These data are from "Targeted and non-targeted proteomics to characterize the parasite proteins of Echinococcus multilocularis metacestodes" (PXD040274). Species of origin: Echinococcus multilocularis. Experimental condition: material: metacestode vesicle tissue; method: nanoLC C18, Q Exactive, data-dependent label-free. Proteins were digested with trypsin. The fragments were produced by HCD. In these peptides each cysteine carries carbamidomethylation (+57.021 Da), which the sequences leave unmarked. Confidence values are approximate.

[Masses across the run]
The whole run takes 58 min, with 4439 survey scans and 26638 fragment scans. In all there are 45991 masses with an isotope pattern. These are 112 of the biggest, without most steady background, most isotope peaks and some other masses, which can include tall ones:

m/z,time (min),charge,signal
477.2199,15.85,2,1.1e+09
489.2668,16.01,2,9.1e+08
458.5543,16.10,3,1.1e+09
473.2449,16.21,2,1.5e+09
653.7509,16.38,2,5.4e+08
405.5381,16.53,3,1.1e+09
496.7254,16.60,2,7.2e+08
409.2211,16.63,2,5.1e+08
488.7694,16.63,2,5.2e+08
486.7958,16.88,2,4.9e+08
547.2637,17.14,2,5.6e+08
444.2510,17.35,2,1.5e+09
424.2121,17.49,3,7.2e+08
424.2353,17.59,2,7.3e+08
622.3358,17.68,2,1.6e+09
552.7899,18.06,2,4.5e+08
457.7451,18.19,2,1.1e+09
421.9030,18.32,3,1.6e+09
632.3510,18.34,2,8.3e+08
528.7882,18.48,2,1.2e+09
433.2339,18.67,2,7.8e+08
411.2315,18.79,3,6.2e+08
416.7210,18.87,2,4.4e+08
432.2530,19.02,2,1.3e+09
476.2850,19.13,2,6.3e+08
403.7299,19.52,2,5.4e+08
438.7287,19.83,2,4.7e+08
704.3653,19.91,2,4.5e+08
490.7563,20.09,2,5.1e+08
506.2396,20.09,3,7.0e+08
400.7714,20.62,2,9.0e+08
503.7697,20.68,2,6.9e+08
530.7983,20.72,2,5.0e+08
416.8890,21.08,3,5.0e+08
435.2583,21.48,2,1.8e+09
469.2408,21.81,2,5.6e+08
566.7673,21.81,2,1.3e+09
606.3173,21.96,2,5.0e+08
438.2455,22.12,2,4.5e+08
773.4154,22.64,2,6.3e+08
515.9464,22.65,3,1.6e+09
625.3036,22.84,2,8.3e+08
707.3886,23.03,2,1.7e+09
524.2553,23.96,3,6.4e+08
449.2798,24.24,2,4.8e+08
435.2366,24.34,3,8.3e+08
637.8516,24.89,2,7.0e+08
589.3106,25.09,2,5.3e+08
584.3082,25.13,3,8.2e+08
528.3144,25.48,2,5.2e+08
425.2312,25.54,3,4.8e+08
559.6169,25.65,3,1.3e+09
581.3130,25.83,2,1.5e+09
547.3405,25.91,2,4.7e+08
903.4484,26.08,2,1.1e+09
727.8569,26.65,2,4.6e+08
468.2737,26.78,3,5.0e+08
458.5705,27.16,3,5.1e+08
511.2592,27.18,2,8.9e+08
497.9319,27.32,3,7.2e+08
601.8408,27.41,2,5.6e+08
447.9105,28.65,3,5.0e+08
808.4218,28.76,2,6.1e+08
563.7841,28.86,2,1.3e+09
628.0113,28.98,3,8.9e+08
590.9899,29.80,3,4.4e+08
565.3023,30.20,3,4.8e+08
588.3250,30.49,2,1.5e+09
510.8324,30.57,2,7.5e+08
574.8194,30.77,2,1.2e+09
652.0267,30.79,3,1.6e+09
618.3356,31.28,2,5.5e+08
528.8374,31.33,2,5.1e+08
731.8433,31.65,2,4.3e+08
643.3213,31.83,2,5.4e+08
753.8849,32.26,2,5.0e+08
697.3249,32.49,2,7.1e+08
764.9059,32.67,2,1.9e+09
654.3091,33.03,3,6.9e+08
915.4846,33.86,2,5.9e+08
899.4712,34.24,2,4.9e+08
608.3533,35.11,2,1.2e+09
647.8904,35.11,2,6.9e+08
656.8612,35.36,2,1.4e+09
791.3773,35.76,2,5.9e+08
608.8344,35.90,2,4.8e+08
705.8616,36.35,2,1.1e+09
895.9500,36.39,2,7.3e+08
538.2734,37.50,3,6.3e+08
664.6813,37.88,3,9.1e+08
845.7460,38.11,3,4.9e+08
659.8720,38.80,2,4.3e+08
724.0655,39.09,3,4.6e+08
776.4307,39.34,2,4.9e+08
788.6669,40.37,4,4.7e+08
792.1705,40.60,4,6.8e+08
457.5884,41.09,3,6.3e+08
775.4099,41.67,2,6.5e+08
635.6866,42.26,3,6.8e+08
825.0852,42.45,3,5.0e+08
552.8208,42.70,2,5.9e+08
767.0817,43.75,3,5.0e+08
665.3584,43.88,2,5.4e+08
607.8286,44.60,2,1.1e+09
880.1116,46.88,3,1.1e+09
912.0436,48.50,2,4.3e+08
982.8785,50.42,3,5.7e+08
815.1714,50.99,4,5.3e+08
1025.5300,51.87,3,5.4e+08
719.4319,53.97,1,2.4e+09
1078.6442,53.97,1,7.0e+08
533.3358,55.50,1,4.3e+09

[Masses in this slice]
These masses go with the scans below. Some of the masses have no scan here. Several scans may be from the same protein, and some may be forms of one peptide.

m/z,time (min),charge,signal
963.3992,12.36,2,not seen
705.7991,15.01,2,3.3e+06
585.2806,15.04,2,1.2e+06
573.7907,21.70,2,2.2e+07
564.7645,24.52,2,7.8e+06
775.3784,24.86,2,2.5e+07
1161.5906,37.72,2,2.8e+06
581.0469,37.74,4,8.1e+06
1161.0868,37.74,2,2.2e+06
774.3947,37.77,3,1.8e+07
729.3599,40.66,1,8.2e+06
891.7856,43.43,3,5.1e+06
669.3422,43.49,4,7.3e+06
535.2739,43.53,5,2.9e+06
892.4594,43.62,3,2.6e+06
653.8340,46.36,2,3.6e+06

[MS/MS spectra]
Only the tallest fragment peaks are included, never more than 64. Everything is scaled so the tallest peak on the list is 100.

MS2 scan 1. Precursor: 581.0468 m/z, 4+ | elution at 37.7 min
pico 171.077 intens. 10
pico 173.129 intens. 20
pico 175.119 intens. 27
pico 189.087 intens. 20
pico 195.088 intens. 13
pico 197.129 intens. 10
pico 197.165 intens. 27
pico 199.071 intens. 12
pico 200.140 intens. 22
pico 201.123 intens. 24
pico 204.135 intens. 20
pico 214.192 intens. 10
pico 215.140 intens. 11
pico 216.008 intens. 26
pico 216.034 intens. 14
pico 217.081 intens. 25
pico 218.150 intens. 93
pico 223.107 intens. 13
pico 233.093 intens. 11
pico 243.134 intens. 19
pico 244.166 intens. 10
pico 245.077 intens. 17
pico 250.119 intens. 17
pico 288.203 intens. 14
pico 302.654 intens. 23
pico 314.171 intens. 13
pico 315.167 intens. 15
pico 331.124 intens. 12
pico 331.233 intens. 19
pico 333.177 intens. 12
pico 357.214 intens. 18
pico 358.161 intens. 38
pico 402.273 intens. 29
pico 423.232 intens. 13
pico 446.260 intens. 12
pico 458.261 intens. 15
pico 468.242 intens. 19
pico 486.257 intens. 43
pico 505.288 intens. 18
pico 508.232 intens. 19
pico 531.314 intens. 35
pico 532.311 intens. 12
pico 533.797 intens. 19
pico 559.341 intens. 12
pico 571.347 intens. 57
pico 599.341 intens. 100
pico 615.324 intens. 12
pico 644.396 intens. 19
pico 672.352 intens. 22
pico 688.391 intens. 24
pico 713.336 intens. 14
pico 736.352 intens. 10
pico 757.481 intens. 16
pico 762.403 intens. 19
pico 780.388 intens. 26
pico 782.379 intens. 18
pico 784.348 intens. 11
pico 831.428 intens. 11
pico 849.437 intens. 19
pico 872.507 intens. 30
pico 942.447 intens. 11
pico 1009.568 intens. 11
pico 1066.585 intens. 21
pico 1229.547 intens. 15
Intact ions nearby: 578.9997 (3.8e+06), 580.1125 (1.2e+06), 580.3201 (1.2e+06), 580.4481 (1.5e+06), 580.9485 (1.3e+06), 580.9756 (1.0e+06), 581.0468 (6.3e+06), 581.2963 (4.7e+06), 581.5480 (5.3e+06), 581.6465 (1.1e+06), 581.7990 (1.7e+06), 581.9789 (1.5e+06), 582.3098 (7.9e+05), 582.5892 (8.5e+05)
Annotation: {"189.087": "int. SE-CO", "195.088": "int. GH", "199.071": "int. SE-H2O", "200.140": "y2-H2O+", "201.123": "y2-NH3+", "214.192": "a2+", "215.140": "int. EI-CO", "217.081": "int. SE", "218.150": "y2+", "243.134": "int. EI", "245.077": "int. DE", "314.171": "int. IEA", "331.124": "int. SEN", "331.233": "y3+", "357.214": "b3+", "358.161": "int. IDE", "402.273": "y4+", "458.261": "a4+", "468.242": "b4-H2O+", "486.257": "b4+", "505.288": "y9++", "531.314": "y5+", "533.797": "y10++", "571.347": "a5+", "599.341": "b5+", "615.324": "y11++", "644.396": "y6+", "672.352": "y12++", "757.481": "y7+", "762.403": "b6+", "780.388": "y14++", "831.428": "b7-H2O+", "849.437": "b7+", "872.507": "y8+", "1009.568": "y9+", "1066.585": "y10+"}
Ranking: {"KIDEIYSENYGHDLIEAIAK": "99%"}
Protein: Annexin (EmuJ_000243700, A0A087W1L5)

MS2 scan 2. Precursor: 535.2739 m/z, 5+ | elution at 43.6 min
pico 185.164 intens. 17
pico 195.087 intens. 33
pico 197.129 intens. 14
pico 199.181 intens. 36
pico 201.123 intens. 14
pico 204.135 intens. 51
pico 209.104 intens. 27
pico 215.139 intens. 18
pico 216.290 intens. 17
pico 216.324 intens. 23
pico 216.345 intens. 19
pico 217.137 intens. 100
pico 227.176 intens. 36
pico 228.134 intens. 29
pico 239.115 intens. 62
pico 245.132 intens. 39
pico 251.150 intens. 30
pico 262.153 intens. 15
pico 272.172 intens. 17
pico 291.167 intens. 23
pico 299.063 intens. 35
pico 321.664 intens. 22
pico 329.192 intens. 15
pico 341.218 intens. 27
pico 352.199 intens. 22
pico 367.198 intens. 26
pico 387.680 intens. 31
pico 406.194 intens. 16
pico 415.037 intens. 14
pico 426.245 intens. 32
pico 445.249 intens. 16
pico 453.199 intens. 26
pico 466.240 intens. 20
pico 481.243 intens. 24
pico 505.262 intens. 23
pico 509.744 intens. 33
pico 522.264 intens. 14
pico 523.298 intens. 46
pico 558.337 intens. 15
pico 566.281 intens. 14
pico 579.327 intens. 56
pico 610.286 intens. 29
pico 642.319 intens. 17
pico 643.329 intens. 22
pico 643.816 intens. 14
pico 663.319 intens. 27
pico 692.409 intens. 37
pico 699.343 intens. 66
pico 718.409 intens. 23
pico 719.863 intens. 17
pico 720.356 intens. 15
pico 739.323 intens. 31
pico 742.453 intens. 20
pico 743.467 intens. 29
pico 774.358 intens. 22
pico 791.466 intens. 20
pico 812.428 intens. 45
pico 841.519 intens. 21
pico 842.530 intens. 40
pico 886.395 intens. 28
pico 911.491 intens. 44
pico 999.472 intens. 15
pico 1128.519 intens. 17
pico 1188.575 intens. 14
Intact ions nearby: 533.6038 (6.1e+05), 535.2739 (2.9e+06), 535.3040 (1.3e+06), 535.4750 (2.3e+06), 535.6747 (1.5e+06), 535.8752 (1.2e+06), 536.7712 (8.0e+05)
Annotation: {"204.135": "y2+", "217.137": "a2+", "245.132": "b2+", "367.198": "y3+", "481.243": "y4+", "509.744": "b9++", "566.281": "b10++", "610.286": "y5+", "643.329": "b12-H2O++", "739.323": "y6+", "886.395": "y7+", "999.472": "y8+", "1128.519": "y9+"}
Ranking: {"IMLAHAEHDLATLKELFEENYGK": "99%"}
Protein: Annexin (EmuJ_000243700, A0A087W1L5)

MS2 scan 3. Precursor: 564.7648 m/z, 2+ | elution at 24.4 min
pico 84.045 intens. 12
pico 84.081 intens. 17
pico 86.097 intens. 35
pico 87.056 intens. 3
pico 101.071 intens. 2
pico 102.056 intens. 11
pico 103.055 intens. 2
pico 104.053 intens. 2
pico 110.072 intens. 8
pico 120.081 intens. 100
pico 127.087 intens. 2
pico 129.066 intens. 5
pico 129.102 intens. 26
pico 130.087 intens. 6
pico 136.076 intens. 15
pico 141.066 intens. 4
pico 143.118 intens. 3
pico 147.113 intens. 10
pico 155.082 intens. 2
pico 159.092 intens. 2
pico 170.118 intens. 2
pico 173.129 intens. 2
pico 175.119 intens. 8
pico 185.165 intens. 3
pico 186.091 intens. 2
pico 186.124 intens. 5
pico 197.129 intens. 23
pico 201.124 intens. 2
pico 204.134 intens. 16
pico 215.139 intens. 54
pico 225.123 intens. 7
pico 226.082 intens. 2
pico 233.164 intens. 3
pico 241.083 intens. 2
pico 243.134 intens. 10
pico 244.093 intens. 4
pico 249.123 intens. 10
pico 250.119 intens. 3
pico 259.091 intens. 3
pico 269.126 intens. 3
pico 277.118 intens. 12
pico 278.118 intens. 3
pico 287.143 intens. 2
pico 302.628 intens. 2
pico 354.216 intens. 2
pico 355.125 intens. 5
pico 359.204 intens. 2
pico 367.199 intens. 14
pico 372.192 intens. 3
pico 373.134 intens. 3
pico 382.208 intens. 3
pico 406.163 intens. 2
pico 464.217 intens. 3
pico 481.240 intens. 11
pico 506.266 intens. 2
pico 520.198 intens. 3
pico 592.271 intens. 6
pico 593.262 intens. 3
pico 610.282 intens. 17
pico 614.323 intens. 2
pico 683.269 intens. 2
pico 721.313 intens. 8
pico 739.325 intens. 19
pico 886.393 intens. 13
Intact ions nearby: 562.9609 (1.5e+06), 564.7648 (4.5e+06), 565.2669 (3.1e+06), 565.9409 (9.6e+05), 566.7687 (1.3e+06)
Relative to scan 2, the neutral mass is about 1543.82 Da lighter. The peaks in common include scan 2's y2+, y3+, y4+, y5+, y6+ and y7+.
Annotation: {"84.045": "immonium E-H2O", "84.081": "immonium K-NH3", "86.097": "immonium L/I", "87.056": "immonium N", "102.056": "a1+", "120.081": "immonium F", "129.102": "y1-H2O+", "130.087": "y1-NH3+", "136.076": "immonium Y", "147.113": "y1+", "186.124": "y2-H2O+", "204.134": "y2+", "215.139": "a2+", "225.123": "b2-H2O+", "226.082": "int. EN-H2O", "241.083": "int. EE-H2O", "243.134": "b2+", "244.093": "int. EN", "249.123": "int. FE-CO", "259.091": "int. EE", "277.118": "int. FE", "355.125": "int. EEN-H2O", "367.199": "y3+", "372.192": "b3-H2O+", "373.134": "int. EEN", "406.163": "int. FEE", "464.217": "y4-NH3+", "481.240": "y4+", "592.271": "y5-H2O+", "593.262": "y5-NH3+", "610.282": "y5+", "721.313": "y6-H2O+", "739.325": "y6+", "886.393": "y7+"}
Ranking: {"ELFEENYGK": "99%"}
Protein: Annexin (EmuJ_000243700, A0A087W1L5)

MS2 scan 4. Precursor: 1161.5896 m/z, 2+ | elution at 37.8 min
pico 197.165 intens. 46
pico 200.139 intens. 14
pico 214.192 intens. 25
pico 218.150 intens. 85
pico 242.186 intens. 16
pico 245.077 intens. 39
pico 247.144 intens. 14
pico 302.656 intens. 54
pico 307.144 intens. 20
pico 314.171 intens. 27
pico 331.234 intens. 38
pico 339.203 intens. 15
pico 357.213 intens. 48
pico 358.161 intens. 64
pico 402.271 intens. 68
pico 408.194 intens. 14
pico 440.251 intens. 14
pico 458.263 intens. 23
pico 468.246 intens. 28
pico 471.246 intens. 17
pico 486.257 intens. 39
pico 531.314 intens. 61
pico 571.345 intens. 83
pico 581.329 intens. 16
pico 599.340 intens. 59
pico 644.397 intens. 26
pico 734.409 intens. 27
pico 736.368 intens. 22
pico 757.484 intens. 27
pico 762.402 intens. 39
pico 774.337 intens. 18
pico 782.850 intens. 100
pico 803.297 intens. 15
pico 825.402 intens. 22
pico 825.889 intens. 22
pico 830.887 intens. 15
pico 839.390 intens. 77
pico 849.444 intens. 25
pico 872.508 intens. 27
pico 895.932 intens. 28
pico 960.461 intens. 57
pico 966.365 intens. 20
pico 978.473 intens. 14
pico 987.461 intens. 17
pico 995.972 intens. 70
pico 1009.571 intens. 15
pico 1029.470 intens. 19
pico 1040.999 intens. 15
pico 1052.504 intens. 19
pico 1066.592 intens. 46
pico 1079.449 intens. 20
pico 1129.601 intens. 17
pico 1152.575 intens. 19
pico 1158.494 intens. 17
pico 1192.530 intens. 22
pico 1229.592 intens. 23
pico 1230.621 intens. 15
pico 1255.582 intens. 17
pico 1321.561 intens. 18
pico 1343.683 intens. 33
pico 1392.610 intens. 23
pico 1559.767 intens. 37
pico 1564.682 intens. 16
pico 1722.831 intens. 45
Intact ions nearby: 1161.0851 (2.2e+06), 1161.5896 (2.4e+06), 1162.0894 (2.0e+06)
Annotation: {"200.139": "y2-H2O+", "214.192": "a2+", "218.150": "y2+", "242.186": "b2+", "245.077": "int. DE", "314.171": "int. IEA", "331.234": "y3+", "339.203": "b3-H2O+", "357.213": "b3+", "358.161": "int. IDE", "402.271": "y4+", "458.263": "a4+", "468.246": "b4-H2O+", "471.246": "int. IDEI", "486.257": "b4+", "531.314": "y5+", "571.345": "a5+", "581.329": "b5-H2O+", "599.340": "b5+", "644.397": "y6+", "734.409": "a6+", "757.484": "y7+", "762.402": "b6+", "774.337": "b13-NH3++", "782.850": "b13++", "839.390": "b14++", "872.508": "y8+", "895.932": "b15++", "960.461": "b16++", "978.473": "b8+", "987.461": "b17-NH3++", "995.972": "b17++", "1009.571": "y9+", "1066.592": "y10+", "1152.575": "parent-NH3++", "1255.582": "b10+", "1343.683": "y12+", "1559.767": "y14+", "1564.682": "b13+", "1722.831": "y15+"}
Ranking: {"KIDEIYSENYGHDLIEAIAK selected as M+1": "99%"}
Protein: Annexin (EmuJ_000243700, A0A087W1L5)

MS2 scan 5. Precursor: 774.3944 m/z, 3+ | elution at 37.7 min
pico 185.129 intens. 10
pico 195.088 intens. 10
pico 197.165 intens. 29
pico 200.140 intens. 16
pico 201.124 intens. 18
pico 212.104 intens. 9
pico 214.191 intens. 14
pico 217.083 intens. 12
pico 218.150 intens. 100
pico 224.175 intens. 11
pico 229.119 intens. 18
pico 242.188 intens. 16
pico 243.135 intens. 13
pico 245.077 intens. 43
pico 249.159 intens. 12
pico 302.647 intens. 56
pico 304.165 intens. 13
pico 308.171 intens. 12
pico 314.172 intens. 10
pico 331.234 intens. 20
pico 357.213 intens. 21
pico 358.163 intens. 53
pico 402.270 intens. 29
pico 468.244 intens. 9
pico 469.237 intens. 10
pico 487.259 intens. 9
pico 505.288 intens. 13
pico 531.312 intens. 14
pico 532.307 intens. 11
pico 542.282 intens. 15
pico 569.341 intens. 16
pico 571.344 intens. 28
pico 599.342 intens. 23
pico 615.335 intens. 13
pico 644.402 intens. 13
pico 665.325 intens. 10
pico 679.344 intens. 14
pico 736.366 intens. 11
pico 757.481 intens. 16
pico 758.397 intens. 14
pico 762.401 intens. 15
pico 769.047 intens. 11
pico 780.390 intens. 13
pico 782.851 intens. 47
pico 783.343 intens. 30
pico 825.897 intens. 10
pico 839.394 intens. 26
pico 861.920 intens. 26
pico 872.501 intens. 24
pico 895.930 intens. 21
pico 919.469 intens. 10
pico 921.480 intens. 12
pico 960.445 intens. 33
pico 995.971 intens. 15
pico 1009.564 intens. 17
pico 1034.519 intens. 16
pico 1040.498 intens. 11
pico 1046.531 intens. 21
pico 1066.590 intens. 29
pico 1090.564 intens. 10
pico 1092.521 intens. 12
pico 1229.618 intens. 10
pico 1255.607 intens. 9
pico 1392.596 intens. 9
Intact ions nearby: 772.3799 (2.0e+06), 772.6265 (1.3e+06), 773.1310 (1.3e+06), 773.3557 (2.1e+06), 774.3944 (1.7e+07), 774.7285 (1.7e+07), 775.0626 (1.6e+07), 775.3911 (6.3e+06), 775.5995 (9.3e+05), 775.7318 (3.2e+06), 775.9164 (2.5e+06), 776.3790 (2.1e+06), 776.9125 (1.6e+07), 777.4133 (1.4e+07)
The same neutral mass as scan 1, at another charge and at about the same time. Recurring here: scan 1's y6+, y7+, y8+, y9+, y9++, y10+, y11++ and y14++.
Annotation: {"185.129": "int. AI", "195.088": "int. GH", "200.140": "y2-H2O+", "201.124": "y2-NH3+", "214.191": "a2+", "217.083": "int. SE", "218.150": "y2+", "224.175": "b2-H2O+", "229.119": "int. ID", "242.188": "b2+", "243.135": "int. EI", "245.077": "int. DE", "314.172": "int. IEA", "331.234": "y3+", "357.213": "b3+", "358.163": "int. IDE", "402.270": "y4+", "468.244": "b4-H2O+", "469.237": "b4-NH3+", "505.288": "y9++", "531.312": "y5+", "571.344": "a5+", "599.342": "b5+", "615.335": "y11++", "644.402": "y6+", "757.481": "y7+", "762.401": "b6+", "780.390": "y14++", "782.851": "b13++", "839.394": "b14++", "861.920": "y15++", "872.501": "y8+", "895.930": "b15++", "960.445": "b16++", "995.971": "b17++", "1009.564": "y9+", "1040.498": "y18++", "1066.590": "y10+", "1092.521": "b9+", "1255.607": "b10+"}
Ranking: {"KIDEIYSENYGHDLIEAIAK": "99%"}
Protein: Annexin (EmuJ_000243700, A0A087W1L5)

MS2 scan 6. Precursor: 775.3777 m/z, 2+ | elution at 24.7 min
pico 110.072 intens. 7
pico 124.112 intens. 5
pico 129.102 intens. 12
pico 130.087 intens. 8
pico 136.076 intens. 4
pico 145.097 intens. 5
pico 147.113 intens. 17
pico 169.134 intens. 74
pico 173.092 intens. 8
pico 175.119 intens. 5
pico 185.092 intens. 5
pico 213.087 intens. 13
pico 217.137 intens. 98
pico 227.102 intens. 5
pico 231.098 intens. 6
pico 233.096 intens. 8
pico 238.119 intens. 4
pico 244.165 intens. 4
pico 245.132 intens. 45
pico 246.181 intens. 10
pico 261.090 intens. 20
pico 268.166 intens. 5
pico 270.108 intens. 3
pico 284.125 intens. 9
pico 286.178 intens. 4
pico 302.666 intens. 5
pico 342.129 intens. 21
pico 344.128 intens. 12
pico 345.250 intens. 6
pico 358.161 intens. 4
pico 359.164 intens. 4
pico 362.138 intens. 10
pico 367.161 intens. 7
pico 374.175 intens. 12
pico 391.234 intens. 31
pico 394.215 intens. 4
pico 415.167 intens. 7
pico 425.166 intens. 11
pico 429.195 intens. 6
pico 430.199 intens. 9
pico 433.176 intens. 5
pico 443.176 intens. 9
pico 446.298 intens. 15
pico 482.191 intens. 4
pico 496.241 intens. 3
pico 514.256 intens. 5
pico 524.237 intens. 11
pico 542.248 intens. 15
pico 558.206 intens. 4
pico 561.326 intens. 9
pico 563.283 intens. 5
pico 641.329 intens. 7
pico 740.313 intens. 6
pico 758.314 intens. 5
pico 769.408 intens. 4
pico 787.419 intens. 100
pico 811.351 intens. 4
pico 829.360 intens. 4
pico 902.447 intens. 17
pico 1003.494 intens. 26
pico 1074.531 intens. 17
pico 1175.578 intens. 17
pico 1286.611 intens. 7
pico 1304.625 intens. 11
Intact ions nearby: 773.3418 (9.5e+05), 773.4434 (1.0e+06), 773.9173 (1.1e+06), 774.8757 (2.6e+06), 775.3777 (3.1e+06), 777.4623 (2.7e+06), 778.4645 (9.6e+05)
Annotation: {"129.102": "y1-H2O+", "130.087": "y1-NH3+", "145.097": "int. TA-CO", "147.113": "y1+", "173.092": "int. TA", "185.092": "int. DP-CO", "213.087": "int. DP", "217.137": "a2+", "227.102": "int. PE", "231.098": "int. ET", "233.096": "int. ME-CO", "245.132": "b2+", "246.181": "y2+", "261.090": "int. ME", "342.129": "int. DPE", "344.128": "int. MET-H2O", "345.250": "y3+", "362.138": "int. MET", "374.175": "b3+", "394.215": "y7++", "433.176": "int. META", "443.176": "int. TDPE", "446.298": "y4+", "542.248": "int. PEDTV", "561.326": "y5+", "769.408": "y7-H2O+", "787.419": "y7+", "902.447": "y8+", "1003.494": "y9+", "1074.531": "y10+", "1175.578": "y11+", "1286.611": "y12-H2O+", "1304.625": "y12+"}
Ranking: {"IMETATDPEDTVVK selected as M+1": "99%"}
Protein: Annexin (EmuJ_000243700, A0A087W1L5)

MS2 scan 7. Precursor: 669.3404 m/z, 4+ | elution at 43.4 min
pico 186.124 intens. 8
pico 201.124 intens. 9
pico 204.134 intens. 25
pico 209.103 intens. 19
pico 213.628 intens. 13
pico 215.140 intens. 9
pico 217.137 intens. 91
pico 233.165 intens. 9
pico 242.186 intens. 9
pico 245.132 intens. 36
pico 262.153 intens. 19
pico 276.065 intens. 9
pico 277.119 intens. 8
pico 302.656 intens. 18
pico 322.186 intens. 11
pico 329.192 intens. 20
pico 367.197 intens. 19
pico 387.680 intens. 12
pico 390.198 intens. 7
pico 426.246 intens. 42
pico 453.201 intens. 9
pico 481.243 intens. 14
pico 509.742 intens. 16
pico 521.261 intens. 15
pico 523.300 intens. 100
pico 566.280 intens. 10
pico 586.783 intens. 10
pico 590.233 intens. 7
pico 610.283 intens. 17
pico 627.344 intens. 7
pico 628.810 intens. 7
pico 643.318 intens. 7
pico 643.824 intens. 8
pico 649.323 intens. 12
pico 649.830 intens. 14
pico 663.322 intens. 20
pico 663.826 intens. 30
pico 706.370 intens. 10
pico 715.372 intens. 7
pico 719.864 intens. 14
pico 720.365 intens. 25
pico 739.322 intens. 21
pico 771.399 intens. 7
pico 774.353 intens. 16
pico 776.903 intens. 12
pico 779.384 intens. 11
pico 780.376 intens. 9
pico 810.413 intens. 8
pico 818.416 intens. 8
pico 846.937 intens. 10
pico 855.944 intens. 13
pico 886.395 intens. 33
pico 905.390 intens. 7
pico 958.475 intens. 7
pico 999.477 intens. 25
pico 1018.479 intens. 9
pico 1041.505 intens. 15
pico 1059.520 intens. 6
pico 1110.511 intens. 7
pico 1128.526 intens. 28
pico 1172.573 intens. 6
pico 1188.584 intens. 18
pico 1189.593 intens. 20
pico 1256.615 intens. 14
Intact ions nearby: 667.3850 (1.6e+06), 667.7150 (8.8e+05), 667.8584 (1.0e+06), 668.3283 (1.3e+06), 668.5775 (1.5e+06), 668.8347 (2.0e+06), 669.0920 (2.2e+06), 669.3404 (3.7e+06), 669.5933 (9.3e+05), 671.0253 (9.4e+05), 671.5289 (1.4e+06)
Annotation: {"186.124": "y2-H2O+", "204.134": "y2+", "217.137": "a2+", "245.132": "b2+", "322.186": "int. LAH", "367.197": "y3+", "481.243": "y4+", "509.742": "b9++", "566.280": "b10++", "610.283": "y5+", "628.810": "y10++", "643.318": "b12-H2O++", "643.824": "b12-H2O++ isotope", "739.322": "y6+", "771.399": "y13++", "886.395": "y7+", "999.477": "y8+", "1018.479": "b9+", "1110.511": "y9-H2O+", "1128.526": "y9+", "1256.615": "y10+"}
Ranking: {"IMLAHAEHDLATLKELFEENYGK selected as M+2": "99%"}
Protein: Annexin (EmuJ_000243700, A0A087W1L5)

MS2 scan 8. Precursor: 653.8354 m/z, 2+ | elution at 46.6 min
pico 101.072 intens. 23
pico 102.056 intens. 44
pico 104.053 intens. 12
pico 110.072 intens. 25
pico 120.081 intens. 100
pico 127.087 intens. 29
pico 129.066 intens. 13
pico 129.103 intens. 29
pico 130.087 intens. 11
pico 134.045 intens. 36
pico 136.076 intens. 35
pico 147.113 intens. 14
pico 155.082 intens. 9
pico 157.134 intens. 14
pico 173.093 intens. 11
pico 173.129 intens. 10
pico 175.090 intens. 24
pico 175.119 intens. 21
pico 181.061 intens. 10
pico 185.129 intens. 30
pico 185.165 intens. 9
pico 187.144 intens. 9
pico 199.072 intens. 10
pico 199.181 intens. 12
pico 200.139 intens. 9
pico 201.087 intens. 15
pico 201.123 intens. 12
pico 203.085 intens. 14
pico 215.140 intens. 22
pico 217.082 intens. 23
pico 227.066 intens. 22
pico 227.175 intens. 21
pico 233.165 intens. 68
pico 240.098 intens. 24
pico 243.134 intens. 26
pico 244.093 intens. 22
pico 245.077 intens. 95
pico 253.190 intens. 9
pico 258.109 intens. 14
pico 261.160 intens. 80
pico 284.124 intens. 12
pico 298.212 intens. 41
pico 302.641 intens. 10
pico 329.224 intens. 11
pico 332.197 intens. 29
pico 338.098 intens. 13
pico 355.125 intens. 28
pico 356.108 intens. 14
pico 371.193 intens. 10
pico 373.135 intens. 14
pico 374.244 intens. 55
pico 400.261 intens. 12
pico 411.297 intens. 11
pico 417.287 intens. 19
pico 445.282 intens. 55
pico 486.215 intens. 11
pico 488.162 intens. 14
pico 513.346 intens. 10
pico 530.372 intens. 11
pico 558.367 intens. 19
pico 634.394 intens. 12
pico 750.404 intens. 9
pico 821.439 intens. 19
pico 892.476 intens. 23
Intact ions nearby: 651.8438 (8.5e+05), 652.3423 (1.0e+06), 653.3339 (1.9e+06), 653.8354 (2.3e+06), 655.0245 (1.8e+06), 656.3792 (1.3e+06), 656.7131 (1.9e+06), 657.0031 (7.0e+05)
Annotation: {"101.072": "immonium Q", "102.056": "immonium E", "120.081": "immonium F", "134.045": "y1+", "233.165": "a2+", "245.077": "y2-H2O+", "261.160": "b2+", "298.212": "int. LLA", "355.125": "int. EQD-H2O", "371.193": "int. LEQ", "373.135": "int. EQD", "374.244": "b3+", "411.297": "int. LLAI", "417.287": "a4+", "445.282": "b4+", "488.162": "y4-H2O+", "530.372": "a5+", "558.367": "b5+"}
Ranking: {"FLLAILEQDED selected as M+1": "99%"}
Protein: Annexin (EmuJ_000243700, A0A087W1L5)

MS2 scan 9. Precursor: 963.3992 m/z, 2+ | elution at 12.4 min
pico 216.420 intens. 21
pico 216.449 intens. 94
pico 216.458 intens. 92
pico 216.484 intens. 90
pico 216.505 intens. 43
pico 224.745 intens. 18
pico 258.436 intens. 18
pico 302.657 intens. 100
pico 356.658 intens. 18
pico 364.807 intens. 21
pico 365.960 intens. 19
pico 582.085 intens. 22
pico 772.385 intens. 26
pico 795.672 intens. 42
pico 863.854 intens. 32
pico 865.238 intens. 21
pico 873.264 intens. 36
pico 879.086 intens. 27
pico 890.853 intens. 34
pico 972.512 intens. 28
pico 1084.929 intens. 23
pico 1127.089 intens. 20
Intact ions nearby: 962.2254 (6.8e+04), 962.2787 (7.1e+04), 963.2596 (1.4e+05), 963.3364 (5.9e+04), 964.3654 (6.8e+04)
Annotation: nothing assigned
Ranking: unidentified

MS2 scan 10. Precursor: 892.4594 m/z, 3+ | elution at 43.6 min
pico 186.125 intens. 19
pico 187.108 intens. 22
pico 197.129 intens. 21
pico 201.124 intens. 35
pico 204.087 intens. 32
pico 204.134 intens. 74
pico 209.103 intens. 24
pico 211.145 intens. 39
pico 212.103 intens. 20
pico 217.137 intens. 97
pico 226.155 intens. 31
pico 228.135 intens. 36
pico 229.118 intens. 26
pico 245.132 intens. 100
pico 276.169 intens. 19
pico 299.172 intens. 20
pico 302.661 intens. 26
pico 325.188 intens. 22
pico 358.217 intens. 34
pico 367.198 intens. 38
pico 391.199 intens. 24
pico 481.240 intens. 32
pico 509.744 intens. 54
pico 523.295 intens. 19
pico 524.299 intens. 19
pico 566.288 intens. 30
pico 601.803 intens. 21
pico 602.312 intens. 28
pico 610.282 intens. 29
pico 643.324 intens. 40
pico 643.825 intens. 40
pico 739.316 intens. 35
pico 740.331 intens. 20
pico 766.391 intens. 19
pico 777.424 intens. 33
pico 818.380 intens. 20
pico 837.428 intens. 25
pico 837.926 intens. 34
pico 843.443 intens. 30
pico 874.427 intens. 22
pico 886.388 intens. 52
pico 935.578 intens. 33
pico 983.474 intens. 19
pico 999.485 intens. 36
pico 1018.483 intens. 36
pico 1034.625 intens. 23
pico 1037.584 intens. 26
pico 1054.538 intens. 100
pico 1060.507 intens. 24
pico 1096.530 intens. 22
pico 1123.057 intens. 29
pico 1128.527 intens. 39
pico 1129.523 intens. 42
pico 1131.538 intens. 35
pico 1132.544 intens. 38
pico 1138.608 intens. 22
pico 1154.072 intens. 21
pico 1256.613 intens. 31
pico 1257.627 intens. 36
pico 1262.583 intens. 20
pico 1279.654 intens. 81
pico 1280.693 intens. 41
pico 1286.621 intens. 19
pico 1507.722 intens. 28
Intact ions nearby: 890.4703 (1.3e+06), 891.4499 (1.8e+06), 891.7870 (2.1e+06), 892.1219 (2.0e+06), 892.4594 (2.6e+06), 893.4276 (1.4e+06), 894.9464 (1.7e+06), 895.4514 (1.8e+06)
Annotation: {"186.125": "y2-H2O+", "187.108": "y2-NH3+", "204.134": "y2+", "217.137": "a2+", "245.132": "b2+", "358.217": "b3+", "367.198": "y3+", "481.240": "y4+", "509.744": "b9++", "566.288": "b10++", "601.803": "b11++", "610.282": "y5+", "643.324": "b12-H2O++", "643.825": "b12-H2O++ isotope", "739.316": "y6+", "766.391": "b7+", "837.428": "b15++", "837.926": "b15++ isotope", "886.388": "y7+", "999.485": "y8+", "1018.483": "b9+", "1128.527": "y9+", "1129.523": "y9+ isotope", "1256.613": "y10+", "1257.627": "y10+ isotope"}
Ranking: {"IMLAHAEHDLATLKELFEENYGK selected as M+3": "99%"}
Protein: Annexin (EmuJ_000243700, A0A087W1L5)

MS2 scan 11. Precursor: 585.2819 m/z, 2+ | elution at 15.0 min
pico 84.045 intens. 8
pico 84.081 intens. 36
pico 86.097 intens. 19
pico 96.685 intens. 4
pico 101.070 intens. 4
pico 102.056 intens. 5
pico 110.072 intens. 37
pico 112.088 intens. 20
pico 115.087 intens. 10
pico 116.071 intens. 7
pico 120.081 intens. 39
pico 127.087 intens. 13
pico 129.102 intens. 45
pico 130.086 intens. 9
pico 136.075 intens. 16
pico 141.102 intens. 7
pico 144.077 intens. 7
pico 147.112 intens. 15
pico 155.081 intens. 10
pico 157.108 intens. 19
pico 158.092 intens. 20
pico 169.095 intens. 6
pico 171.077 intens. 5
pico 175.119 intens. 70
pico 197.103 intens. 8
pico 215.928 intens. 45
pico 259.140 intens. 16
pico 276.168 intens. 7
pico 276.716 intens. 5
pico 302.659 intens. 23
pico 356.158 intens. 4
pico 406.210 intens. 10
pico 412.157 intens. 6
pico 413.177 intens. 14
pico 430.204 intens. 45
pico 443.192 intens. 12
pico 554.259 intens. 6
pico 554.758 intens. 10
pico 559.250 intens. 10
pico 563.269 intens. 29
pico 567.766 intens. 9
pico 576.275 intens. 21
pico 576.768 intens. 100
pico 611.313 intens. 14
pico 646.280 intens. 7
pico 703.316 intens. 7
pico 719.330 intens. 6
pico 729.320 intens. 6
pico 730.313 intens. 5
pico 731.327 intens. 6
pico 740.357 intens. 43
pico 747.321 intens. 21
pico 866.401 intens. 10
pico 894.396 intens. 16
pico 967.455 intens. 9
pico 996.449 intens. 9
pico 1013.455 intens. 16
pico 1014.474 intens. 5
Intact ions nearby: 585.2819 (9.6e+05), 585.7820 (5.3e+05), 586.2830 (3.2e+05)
Annotation: {"84.045": "immonium E-H2O", "102.056": "immonium E", "112.088": "immonium R-NH3", "120.081": "immonium F", "157.108": "y1-H2O+", "158.092": "y1-NH3+", "175.119": "y1+", "197.103": "b2-NH3+", "259.140": "y2-NH3+", "276.168": "y2+", "406.210": "y3-NH3+", "413.177": "b4-NH3+", "430.204": "b4+", "559.250": "b5+", "576.275": "parent-H2O++", "576.768": "parent-NH3++", "611.313": "y5+", "646.280": "b6+", "719.330": "a7+", "729.320": "b7-H2O+", "740.357": "y6+", "747.321": "b7+", "866.401": "a8+", "894.396": "b8+", "1013.455": "y9+"}
Ranking: {"RGTDESTFTR": "99%"}
Protein: Annexin (EmuJ_000243700, A0A087W1L5)

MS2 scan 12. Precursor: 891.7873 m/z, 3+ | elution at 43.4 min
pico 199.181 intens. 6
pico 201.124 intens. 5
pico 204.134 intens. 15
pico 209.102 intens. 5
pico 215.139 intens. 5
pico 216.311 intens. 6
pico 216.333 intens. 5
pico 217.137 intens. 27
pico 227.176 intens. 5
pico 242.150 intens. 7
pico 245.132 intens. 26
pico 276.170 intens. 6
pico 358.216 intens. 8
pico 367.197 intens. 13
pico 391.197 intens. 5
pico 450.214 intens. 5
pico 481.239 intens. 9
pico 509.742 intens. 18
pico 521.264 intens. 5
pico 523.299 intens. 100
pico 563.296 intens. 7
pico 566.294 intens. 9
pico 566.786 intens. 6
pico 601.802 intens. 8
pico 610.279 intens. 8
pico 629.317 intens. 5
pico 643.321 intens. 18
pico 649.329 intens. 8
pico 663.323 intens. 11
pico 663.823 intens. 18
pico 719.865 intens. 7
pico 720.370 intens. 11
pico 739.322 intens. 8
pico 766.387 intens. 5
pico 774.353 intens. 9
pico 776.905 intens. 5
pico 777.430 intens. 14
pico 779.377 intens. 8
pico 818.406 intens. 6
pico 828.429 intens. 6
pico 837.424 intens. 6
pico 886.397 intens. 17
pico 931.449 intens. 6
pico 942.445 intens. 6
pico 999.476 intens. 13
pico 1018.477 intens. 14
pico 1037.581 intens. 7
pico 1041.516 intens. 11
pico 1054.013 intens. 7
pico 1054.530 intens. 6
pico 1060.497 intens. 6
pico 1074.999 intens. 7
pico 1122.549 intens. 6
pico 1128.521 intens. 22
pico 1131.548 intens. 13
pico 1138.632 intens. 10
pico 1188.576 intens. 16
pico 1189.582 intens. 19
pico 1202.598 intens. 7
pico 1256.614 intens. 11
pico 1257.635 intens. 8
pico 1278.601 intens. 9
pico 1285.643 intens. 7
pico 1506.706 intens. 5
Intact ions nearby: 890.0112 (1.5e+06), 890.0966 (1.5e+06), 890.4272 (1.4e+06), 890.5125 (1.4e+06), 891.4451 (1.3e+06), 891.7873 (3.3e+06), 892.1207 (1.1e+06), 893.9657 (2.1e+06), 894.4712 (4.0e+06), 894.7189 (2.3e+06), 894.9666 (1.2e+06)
Annotation: {"204.134": "y2+", "209.102": "int. AH", "215.139": "int. TL", "217.137": "a2+", "245.132": "b2+", "358.216": "b3+", "367.197": "y3+", "481.239": "y4+", "509.742": "b9++", "601.802": "b11++", "610.279": "y5+", "643.321": "b12-H2O++", "739.322": "y6+", "766.387": "b7+", "828.429": "b15-H2O++", "886.397": "y7+", "999.476": "y8+", "1018.477": "b9+", "1054.013": "y18++", "1122.549": "y19++", "1128.521": "y9+", "1131.548": "b10+", "1202.598": "b11+", "1256.614": "y10+", "1285.643": "b12-H2O+"}
Ranking: {"IMLAHAEHDLATLKELFEENYGK selected as M+1": "99%"}
Protein: Annexin (EmuJ_000243700, A0A087W1L5)

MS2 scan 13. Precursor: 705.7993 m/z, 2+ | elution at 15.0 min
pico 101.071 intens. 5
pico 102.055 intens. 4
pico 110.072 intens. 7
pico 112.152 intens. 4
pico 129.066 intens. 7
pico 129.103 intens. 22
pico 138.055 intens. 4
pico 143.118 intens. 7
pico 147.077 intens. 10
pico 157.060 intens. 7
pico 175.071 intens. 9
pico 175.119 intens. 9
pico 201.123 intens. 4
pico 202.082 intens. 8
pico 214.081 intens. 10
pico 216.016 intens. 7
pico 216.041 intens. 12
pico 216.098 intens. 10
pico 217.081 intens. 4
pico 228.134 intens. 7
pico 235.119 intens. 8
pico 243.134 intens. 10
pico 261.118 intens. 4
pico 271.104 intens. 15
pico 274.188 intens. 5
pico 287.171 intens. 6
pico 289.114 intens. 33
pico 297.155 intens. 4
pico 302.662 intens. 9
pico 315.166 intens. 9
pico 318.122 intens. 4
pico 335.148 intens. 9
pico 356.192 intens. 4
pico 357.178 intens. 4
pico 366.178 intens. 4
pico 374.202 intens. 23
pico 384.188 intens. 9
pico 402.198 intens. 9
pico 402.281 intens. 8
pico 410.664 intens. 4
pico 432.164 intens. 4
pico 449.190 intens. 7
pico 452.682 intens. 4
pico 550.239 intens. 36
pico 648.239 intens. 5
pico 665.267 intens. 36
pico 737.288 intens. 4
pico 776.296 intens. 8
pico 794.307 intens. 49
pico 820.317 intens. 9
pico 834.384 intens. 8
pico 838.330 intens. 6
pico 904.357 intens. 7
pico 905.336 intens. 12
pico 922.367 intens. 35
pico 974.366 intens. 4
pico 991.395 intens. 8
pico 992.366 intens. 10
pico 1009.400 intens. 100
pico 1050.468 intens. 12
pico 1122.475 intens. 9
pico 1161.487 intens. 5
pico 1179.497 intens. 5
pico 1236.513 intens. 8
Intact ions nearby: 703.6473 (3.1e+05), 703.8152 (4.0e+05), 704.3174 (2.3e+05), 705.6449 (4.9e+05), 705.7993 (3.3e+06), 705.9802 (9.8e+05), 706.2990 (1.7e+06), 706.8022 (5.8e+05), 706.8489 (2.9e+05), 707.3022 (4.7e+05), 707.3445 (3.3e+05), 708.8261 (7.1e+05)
Annotation: {"101.071": "immonium Q", "102.055": "immonium E", "147.077": "a2+", "157.060": "b2-H2O+", "175.071": "b2+", "175.119": "y1+", "201.123": "int. LS", "202.082": "int. SGG", "214.081": "b3-H2O+", "216.098": "int. SQ", "217.081": "int. DT", "228.134": "int. GGL", "261.118": "a4+", "271.104": "b4-H2O+", "289.114": "b4+", "315.166": "int. SGGL", "318.122": "y2-NH3+", "335.148": "y2+", "374.202": "a5+", "384.188": "b5-H2O+", "402.198": "b5+", "432.164": "y3-NH3+", "449.190": "y3+", "452.682": "y7-H2O++", "550.239": "y4+", "648.239": "y5-NH3+", "665.267": "y5+", "776.296": "y6-H2O+", "794.307": "y6+", "904.357": "y7-H2O+", "905.336": "y7-NH3+", "922.367": "y7+", "991.395": "y8-H2O+", "992.366": "y8-NH3+", "1009.400": "y8+", "1122.475": "y9+", "1161.487": "y10-H2O+", "1179.497": "y10+", "1236.513": "y11+"}
Ranking: {"SSGGLSQEDTNCR": "99%"}
Protein: Cell growth regulating nucleolar protein (EmuJ_001194400, A0A068XYS3)

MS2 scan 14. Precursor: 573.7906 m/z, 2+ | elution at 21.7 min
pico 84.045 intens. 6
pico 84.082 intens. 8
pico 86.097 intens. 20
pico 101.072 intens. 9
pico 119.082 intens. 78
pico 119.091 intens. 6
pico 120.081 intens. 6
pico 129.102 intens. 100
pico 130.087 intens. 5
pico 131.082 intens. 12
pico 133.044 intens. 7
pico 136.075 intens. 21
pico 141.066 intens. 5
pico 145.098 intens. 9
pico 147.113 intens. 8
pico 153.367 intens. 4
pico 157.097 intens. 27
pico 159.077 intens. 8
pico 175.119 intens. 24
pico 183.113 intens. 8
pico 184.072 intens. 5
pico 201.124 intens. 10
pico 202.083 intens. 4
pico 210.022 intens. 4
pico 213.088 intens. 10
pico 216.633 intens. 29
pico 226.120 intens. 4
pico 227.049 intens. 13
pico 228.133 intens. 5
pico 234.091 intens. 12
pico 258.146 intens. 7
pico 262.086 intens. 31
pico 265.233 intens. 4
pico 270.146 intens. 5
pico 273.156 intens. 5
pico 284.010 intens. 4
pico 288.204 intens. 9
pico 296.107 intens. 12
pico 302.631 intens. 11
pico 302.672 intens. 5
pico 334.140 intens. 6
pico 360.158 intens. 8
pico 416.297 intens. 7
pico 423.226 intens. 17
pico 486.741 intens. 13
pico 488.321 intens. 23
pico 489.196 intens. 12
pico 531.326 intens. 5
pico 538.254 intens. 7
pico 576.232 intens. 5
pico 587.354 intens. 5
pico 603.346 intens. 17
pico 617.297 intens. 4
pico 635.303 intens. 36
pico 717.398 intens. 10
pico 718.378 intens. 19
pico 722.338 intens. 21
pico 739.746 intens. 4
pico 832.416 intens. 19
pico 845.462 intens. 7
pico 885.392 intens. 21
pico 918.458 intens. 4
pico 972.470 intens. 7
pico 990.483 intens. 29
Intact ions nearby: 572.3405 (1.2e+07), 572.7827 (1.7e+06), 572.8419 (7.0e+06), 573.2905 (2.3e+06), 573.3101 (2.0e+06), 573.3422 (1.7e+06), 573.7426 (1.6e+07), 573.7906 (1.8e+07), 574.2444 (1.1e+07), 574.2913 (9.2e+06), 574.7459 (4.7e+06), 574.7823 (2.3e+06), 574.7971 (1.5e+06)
Annotation: {"86.097": "immonium L/I", "129.102": "a2+", "157.097": "b2+", "175.119": "y1+", "258.146": "int. VGT", "288.204": "y2+", "486.741": "y9-H2O++", "488.321": "y4+", "603.346": "y5+", "718.378": "y6+", "832.416": "y7+", "972.470": "b10+", "990.483": "y9+"}
Ranking: {"GVGTNDDSLIR": "99%"}
Protein: Annexin (EmuJ_000243700, A0A087W1L5)
Likely also present: TCYSPDFEK (2+, m/z 573.74): y1+ 147.113, b2+ 262.086, y3+ 423.226, y4+ 538.254, y5+ 635.303, y6+ 722.338

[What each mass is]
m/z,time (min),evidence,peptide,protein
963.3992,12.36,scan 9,unlabelled,-
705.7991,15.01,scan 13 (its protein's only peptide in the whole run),SSGGLSQEDTNCR,Cell growth regulating nucleolar protein (A0A068XYS3) (rests on one peptide)
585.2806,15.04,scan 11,RGTDESTFTR,Annexin (A0A087W1L5)
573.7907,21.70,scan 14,GVGTNDDSLIR,Annexin (A0A087W1L5)
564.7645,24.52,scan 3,ELFEENYGK,Annexin (A0A087W1L5)
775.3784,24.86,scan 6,IMETATDPEDTVVK selected as M+1,Annexin (A0A087W1L5)
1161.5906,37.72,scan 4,KIDEIYSENYGHDLIEAIAK selected as M+1,Annexin (A0A087W1L5)
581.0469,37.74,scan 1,KIDEIYSENYGHDLIEAIAK,Annexin (A0A087W1L5)
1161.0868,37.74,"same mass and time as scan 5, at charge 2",KIDEIYSENYGHDLIEAIAK,Annexin (A0A087W1L5)
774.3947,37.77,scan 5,KIDEIYSENYGHDLIEAIAK,Annexin (A0A087W1L5)
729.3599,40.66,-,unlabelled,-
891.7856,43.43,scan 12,IMLAHAEHDLATLKELFEENYGK selected as M+1,Annexin (A0A087W1L5)
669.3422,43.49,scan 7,IMLAHAEHDLATLKELFEENYGK selected as M+2,Annexin (A0A087W1L5)
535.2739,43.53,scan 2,IMLAHAEHDLATLKELFEENYGK,Annexin (A0A087W1L5)
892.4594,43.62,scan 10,IMLAHAEHDLATLKELFEENYGK selected as M+3,Annexin (A0A087W1L5)
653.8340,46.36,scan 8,FLLAILEQDED selected as M+1,Annexin (A0A087W1L5)

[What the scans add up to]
- Scans 1, 2, 3, 4, 5, 6, 7, 8, 10, 11, 12 and 14: 7 peptides of Annexin (EmuJ_000243700, A0A087W1L5). These scans cover residues 166-175, 187-206, 219-232, 240-273 and 290-300 of its 300 residues.